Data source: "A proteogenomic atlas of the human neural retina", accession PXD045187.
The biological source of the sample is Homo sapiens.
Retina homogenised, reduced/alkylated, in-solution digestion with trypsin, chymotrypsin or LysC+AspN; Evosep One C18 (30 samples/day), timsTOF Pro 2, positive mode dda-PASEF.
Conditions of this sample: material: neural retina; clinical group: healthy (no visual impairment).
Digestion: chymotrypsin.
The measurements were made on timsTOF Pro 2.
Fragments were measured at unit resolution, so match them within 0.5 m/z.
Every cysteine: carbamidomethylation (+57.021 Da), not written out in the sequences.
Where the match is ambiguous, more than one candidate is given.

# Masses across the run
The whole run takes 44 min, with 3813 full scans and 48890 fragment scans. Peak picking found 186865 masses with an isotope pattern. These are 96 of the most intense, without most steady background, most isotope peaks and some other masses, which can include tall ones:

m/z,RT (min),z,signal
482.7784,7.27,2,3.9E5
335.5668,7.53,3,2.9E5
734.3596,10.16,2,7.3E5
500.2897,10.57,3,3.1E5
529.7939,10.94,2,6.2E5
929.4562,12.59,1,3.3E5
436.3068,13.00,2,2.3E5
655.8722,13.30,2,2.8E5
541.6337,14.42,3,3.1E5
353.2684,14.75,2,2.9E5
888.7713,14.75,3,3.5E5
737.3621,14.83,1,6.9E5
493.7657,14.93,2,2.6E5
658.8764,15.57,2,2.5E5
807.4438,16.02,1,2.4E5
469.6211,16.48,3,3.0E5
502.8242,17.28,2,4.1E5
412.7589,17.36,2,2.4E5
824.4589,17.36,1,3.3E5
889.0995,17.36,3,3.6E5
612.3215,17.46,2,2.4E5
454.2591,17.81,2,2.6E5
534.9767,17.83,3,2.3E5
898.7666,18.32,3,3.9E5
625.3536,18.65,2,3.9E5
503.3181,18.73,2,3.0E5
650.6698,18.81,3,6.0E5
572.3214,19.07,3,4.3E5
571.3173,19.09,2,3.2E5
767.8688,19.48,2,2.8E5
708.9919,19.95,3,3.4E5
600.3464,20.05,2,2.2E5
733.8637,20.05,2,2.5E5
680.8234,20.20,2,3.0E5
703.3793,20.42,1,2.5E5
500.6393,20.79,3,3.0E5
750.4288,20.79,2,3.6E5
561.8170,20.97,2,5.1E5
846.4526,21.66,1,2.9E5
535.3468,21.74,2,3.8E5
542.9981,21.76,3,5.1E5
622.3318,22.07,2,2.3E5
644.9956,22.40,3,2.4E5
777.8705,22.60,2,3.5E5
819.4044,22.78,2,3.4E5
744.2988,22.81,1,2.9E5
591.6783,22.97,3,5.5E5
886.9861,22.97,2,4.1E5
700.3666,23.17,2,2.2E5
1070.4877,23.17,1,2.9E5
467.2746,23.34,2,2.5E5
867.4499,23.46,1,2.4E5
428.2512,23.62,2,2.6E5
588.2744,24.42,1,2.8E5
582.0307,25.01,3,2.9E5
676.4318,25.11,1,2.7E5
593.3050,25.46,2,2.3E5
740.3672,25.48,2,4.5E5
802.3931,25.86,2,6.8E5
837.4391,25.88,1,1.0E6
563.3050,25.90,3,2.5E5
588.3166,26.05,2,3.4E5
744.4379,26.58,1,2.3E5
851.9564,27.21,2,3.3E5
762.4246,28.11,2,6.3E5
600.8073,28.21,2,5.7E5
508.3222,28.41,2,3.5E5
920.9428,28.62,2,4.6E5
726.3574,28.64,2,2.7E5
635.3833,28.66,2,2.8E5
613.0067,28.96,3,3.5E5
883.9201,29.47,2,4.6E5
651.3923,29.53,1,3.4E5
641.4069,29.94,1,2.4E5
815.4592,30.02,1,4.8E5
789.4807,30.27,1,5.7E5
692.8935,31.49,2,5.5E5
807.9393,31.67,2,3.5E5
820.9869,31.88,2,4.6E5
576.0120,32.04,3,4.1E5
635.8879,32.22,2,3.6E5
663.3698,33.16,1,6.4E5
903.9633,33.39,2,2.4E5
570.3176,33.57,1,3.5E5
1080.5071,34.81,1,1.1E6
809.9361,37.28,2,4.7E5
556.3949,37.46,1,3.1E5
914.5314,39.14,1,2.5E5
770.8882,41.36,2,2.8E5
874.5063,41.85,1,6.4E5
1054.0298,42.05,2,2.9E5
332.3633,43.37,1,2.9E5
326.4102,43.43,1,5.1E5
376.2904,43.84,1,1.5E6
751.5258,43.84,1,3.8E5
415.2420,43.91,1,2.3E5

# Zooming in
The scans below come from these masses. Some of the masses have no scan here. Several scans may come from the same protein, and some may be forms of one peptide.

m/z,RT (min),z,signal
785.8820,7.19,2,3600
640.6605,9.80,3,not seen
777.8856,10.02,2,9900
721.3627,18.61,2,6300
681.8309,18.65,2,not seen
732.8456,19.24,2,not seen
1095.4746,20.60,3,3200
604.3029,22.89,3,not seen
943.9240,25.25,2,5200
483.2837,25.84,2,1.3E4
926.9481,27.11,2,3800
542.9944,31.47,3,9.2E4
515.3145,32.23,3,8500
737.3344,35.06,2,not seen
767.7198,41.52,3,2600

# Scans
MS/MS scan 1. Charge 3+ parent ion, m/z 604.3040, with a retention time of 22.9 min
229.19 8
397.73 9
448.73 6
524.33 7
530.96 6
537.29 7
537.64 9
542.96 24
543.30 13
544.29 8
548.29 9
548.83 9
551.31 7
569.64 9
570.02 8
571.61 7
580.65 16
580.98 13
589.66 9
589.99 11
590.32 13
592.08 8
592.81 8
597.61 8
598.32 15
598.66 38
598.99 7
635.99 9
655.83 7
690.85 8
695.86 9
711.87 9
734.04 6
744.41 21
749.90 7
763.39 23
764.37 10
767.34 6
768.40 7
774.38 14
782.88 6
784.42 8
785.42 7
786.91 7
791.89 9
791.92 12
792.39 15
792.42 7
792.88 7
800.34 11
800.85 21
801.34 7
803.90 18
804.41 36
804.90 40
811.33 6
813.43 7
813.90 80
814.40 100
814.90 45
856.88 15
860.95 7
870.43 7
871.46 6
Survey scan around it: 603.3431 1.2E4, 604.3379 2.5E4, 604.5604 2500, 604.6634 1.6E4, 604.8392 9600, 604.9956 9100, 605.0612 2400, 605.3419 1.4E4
Fragment annotation: none
Possible peptides: unidentified

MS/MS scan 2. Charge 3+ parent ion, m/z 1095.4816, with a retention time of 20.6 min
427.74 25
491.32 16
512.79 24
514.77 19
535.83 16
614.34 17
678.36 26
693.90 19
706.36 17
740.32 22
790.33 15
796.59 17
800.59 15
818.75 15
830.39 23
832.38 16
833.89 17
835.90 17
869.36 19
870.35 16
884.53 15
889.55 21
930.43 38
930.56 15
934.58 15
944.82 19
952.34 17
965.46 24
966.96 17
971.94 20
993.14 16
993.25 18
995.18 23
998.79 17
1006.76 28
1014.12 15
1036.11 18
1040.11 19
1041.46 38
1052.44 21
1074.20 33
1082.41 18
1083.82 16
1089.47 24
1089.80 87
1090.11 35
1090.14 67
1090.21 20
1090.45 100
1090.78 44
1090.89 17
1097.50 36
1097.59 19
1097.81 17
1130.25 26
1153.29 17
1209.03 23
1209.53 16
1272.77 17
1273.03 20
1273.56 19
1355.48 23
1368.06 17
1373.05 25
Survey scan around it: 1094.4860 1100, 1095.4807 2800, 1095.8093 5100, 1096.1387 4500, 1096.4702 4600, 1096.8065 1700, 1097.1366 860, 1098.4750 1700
Fragment annotation:
b12++ 678.36
y6 740.32
y7 869.36
b17++ 930.43
b9-H2O 952.34
b18++ 965.46
p-H2O+++ 1089.80
b11-H2O 1209.53
b23++ 1273.03
y11 1355.48
Possible peptides:
1) QAANERNVSTRQGMDLSANQDEETDQETF: 0.90
Protein: Fascin (FSCN1, Q16658)

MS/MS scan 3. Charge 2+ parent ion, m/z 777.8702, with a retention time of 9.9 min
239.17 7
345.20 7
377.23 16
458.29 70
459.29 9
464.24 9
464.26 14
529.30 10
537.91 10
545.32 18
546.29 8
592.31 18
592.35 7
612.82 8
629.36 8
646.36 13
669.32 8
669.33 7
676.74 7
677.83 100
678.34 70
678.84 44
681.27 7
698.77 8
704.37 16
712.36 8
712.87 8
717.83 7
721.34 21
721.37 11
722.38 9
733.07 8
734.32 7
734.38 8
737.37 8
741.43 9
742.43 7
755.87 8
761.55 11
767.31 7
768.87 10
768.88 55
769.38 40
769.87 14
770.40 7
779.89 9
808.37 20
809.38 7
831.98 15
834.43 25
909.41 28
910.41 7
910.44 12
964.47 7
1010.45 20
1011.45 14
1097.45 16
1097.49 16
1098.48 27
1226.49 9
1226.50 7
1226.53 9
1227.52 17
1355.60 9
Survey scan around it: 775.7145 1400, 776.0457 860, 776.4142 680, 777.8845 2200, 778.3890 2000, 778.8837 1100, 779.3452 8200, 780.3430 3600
Fragment annotation:
y3 377.23
b4 458.29
b4 13C 459.29
y4 464.26
b5 545.32
b5 13C 546.29
y5 592.31
b6-NH3 629.36
b6 646.36
y12++ 677.83
y6-NH3 704.37
y6 721.34
y13++ 734.38
p-H2O++ 768.88
y7 808.37
y7 13C 809.38
b8 834.43
y8 909.41
y8 13C 910.41
y9 1010.45
y9 13C 1011.45
y10 1097.49
y11 1226.53
Possible peptides:
1) SLKESTTSEQSARM: 0.99
Protein: ATP synthase F(1) complex subunit gamma, mitochondrial (ATP5F1C, P36542)

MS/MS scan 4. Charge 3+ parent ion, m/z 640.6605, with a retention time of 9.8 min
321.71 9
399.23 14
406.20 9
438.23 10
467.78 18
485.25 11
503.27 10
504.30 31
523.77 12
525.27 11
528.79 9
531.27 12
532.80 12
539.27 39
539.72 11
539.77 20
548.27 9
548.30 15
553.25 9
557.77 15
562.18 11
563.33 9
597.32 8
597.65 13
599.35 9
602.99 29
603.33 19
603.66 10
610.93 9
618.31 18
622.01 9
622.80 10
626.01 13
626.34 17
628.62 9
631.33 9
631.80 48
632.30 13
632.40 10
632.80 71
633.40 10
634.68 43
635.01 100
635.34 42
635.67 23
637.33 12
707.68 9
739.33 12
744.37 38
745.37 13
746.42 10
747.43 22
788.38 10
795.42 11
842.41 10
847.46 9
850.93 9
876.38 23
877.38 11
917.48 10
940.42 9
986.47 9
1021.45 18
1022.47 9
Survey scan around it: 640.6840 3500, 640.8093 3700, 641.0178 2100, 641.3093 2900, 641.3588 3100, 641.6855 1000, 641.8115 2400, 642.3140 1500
Fragment annotation:
y3-H2O 399.23
y8++ 467.78
y4 504.30
b5-H2O or b15+++ 597.32
y5 632.30
p-H2O+++ 635.01
b6 744.37
b6 13C 745.37
y13++ 795.42
y7 847.46
b8 986.47
Possible peptides:
1) TTQRQEIESTNKSREL: 0.90
Protein: Intersectin-1 (ITSN1, Q15811)

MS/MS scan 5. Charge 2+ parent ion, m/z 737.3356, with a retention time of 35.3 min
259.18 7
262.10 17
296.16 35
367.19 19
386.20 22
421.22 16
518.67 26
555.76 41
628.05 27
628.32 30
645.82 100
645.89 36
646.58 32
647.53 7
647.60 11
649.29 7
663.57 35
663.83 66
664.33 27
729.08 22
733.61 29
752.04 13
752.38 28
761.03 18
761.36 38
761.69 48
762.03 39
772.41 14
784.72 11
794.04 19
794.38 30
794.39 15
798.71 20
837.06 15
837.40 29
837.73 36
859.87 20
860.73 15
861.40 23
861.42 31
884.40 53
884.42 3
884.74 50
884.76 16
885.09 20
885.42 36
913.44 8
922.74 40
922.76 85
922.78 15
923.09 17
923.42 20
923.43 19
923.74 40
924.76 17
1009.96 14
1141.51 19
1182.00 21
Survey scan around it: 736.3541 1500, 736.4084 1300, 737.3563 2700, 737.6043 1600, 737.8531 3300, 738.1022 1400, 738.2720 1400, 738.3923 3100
Fragment annotation: none
Possible peptides: no reliable match

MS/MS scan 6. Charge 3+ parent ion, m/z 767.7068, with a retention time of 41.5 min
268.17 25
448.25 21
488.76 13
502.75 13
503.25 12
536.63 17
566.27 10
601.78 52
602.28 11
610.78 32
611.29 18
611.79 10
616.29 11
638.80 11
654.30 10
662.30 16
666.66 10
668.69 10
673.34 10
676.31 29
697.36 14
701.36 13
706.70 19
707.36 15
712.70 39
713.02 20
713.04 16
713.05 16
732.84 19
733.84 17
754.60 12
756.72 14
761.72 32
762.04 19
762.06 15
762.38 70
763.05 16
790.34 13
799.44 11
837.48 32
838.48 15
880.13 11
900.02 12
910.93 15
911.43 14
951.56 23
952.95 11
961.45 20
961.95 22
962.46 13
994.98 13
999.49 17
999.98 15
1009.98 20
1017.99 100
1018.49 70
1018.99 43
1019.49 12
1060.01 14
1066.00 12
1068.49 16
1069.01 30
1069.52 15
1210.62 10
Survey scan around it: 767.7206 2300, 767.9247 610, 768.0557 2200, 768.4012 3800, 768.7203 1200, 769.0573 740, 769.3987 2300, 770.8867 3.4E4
Fragment annotation:
b10++ 502.75
b12-H2O++ or b17-H2O+++ 601.78
b12++ 610.78
b20+++ 712.70
b14++ or y13-H2O++ 732.84
p-H2O+++ 761.72
b15++ 790.34
y7 837.48
y7 13C 838.48
b17++ 910.93
b18++ 961.95
y18++ 999.49
b19++ 1017.99
b20++ 1069.01
y10 1210.62
Possible peptides:
1) TAMDNASKNASEMIDKLTLTF: 0.99
Protein: ATP synthase F(1) complex subunit gamma, mitochondrial (ATP5F1C, P36542)

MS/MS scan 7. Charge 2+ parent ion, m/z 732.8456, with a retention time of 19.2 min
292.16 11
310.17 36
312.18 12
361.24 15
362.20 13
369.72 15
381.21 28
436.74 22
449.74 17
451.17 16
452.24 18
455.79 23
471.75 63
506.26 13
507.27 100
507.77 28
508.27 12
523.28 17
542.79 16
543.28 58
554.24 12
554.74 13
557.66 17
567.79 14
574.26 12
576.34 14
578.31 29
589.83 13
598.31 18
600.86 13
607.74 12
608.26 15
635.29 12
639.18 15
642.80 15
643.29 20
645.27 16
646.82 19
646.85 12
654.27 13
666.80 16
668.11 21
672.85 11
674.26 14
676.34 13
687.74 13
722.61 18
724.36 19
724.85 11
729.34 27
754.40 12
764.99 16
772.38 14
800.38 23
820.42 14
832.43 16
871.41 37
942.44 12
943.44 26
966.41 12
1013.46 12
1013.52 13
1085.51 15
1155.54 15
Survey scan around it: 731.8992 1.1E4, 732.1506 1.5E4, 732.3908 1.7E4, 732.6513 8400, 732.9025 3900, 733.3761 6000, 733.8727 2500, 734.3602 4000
Fragment annotation:
y2-H2O 292.16
y2 310.17
y3 381.21
y4 452.24
b11++ 471.75
y5-NH3 506.26
b12++ 507.27
y5 523.28
y6-H2O 576.34
b8 729.34
b9 800.38
b10 871.41
b11 942.44
b12 1013.52
b14 1155.54
Possible peptides:
1) GFTHSGAAAAAAAAQY: 0.99
Protein: Zinc finger RNA-binding protein (ZFR, Q96KR1)

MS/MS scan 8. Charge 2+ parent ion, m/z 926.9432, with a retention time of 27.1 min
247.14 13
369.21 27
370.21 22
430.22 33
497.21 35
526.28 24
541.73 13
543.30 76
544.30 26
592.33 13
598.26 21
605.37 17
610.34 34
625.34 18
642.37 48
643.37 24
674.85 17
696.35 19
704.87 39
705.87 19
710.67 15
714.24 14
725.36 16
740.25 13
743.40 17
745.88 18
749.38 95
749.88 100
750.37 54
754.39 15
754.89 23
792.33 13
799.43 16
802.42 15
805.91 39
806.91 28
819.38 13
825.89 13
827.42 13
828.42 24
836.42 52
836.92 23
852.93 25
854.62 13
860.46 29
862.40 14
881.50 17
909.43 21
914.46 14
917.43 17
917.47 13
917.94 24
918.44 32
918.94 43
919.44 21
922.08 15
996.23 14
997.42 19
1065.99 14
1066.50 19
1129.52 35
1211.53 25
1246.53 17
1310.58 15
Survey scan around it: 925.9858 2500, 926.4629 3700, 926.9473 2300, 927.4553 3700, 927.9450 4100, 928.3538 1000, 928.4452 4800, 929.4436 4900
Fragment annotation:
b4 430.22
y4 497.21
b5-NH3 526.28
b5 543.30
b5 13C 544.30
y5 598.26
b6-NH3 625.34
b6 642.37
b6 13C 643.37
b7-H2O 725.36
b7 743.40
b15++ 836.42
p-H2O++ 918.44
y8 997.42
y10 1211.53
y11 1310.58
Possible peptides:
1) TDVNIVTIRENTEGEY: 0.99
Protein: Isocitrate dehydrogenase [NAD] subunit alpha, mitochondrial (IDH3A, P50213)

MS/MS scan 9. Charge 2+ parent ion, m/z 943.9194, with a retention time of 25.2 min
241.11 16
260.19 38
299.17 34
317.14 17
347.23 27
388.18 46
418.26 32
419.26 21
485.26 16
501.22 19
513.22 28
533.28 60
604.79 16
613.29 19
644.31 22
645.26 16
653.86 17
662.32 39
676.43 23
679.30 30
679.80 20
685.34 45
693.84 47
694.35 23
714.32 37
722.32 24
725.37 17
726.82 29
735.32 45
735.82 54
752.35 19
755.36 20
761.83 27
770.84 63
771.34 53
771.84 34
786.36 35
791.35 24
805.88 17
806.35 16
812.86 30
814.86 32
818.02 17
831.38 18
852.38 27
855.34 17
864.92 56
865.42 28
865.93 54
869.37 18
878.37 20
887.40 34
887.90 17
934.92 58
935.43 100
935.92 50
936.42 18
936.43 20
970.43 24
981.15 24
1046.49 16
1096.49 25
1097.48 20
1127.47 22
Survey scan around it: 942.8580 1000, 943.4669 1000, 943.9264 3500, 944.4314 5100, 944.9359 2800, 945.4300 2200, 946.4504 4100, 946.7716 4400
Fragment annotation:
y2 260.19
b4 299.17
y3 347.23
y4 418.26
b6 501.22
y5 533.28
y6-H2O 644.31
y6 662.32
y13++ 693.84
b15++ 735.32
b16++ 770.84
y7 791.35
b10-NH3 865.42
b18++ or y18-H2O++ 878.37
y18++ 887.40
p-H2O++ 934.92
b12 1096.49
b12 13C 1097.48
Possible peptides:
1) [Acetyl]-AAGGSDPRAGDVEEDASQL: 0.99
Protein: DNA-directed RNA polymerase II subunit RPB4 (POLR2D, O15514)

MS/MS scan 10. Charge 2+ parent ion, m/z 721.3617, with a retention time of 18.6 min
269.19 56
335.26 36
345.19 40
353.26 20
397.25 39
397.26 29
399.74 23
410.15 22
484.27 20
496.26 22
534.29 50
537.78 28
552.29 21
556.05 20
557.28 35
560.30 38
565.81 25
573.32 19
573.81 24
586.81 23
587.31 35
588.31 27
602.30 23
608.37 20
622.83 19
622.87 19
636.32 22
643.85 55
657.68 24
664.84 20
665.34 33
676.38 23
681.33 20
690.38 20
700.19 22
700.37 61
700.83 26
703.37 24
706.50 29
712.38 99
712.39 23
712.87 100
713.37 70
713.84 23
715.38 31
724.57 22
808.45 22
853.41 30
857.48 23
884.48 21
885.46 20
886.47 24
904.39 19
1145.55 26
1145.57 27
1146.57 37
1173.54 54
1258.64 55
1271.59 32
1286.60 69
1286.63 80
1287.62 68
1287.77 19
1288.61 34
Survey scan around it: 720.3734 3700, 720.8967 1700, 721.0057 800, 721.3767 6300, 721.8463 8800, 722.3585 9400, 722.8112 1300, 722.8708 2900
Fragment annotation:
y2 269.19
y4 397.25
y5 557.28
y11++ 586.81
y12++ 636.32
b13++ 643.85
y13++ 664.84
p-H2O++ 712.38
b7 715.38
a9 857.48
a12 1145.57
b12 1173.54
y12 1271.59
b13 1286.63
b13 13C 1287.62
Possible peptides:
1) IGVSSDRGLCGAIH: 0.99
Protein: ATP synthase F(1) complex subunit gamma, mitochondrial (ATP5F1C, P36542)

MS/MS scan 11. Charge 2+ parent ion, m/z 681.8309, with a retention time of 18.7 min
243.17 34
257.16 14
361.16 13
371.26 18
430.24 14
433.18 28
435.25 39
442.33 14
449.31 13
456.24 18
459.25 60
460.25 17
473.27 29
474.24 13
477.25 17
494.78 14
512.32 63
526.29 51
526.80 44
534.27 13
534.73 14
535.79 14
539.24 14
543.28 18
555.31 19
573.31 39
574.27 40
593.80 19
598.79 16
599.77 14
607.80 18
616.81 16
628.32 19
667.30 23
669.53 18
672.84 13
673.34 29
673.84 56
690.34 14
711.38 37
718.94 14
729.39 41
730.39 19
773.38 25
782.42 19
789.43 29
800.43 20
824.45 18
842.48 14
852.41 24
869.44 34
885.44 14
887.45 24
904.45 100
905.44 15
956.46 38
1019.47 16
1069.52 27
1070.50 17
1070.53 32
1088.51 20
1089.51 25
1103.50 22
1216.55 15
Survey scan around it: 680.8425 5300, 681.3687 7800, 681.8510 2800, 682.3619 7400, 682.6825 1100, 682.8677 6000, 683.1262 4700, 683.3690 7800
Fragment annotation:
y2-H2O 257.16
b4 442.33
y4 459.25
y4 13C 460.25
b5-NH3 526.29
b5 543.28
y5 574.27
p-H2O++ 672.84
b7 789.43
b8-NH3 887.45
b8 904.45
b8 13C 905.44
b10-H2O 1070.53
b10 1088.51
b11 1216.55
Possible peptides:
1) VKLTTDMDPSQQ: 0.99
Protein: Intersectin-1 (ITSN1, Q15811)

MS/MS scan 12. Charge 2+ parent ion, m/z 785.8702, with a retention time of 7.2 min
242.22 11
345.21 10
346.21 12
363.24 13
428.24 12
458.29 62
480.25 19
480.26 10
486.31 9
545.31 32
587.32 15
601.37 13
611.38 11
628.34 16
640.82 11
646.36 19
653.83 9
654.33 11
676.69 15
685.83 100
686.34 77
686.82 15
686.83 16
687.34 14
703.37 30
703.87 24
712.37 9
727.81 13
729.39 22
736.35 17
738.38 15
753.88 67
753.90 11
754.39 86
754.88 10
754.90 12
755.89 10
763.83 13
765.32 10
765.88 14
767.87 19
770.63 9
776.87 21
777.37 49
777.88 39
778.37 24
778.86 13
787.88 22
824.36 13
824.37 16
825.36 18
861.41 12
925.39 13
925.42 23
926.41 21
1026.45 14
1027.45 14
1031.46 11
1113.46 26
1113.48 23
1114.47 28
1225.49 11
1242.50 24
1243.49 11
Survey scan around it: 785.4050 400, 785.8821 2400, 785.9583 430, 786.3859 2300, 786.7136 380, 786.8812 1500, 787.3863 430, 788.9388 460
Compared with scan 3, this peptide measures about 16.00 Da heavier. Shared peaks include that scan's b4, b5 and b6. Shifted by that mass: that scan's y4 to 480.25, y7 to 824.37, y8 to 925.42, y9 to 1026.45, y10 to 1113.46.
Fragment annotation:
b4 458.29
y4 480.25
b5 545.31
b6-H2O 628.34
b6 646.36
y12++ 685.83
b7-H2O 729.39
p-H2O++ 776.87
y7 824.37
y8 925.42
y9 1026.45
y10 1113.46
y11-NH3 1225.49
y11 1242.50
y11 13C 1243.49
Possible peptides:
1) SLKESTTSEQSARM[Oxidation]: 0.99
Protein: ATP synthase F(1) complex subunit gamma, mitochondrial (ATP5F1C, P36542)

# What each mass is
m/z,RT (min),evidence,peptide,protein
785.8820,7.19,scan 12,SLKESTTSEQSARM[Oxidation],ATP5F1C
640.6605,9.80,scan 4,TTQRQEIESTNKSREL,ITSN1
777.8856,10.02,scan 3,SLKESTTSEQSARM,ATP5F1C
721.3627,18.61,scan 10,IGVSSDRGLCGAIH,ATP5F1C
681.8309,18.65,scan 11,VKLTTDMDPSQQ,ITSN1
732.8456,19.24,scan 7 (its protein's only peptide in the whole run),GFTHSGAAAAAAAAQY,ZFR (rests on one peptide)
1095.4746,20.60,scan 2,QAANERNVSTRQGMDLSANQDEETDQETF,FSCN1
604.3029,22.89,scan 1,no label,-
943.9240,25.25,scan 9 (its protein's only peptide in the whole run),[Acetyl]-AAGGSDPRAGDVEEDASQL,POLR2D (rests on one peptide)
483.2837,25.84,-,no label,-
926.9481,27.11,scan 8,TDVNIVTIRENTEGEY,IDH3A
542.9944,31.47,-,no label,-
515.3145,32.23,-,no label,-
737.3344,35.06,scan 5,no label,-
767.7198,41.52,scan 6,TAMDNASKNASEMIDKLTLTF,ATP5F1C

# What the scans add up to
- Scans 3, 6, 10 and 12: 3 peptides of ATP synthase F(1) complex subunit gamma, mitochondrial (ATP5F1C, P36542). These scans cover residues 94-107 and 241-275 of its 298 residues.
- Scans 4 and 11: 2 peptides of Intersectin-1 (ITSN1, Q15811). These scans cover residues 504-519 and 1209-1220 of its 1721 residues.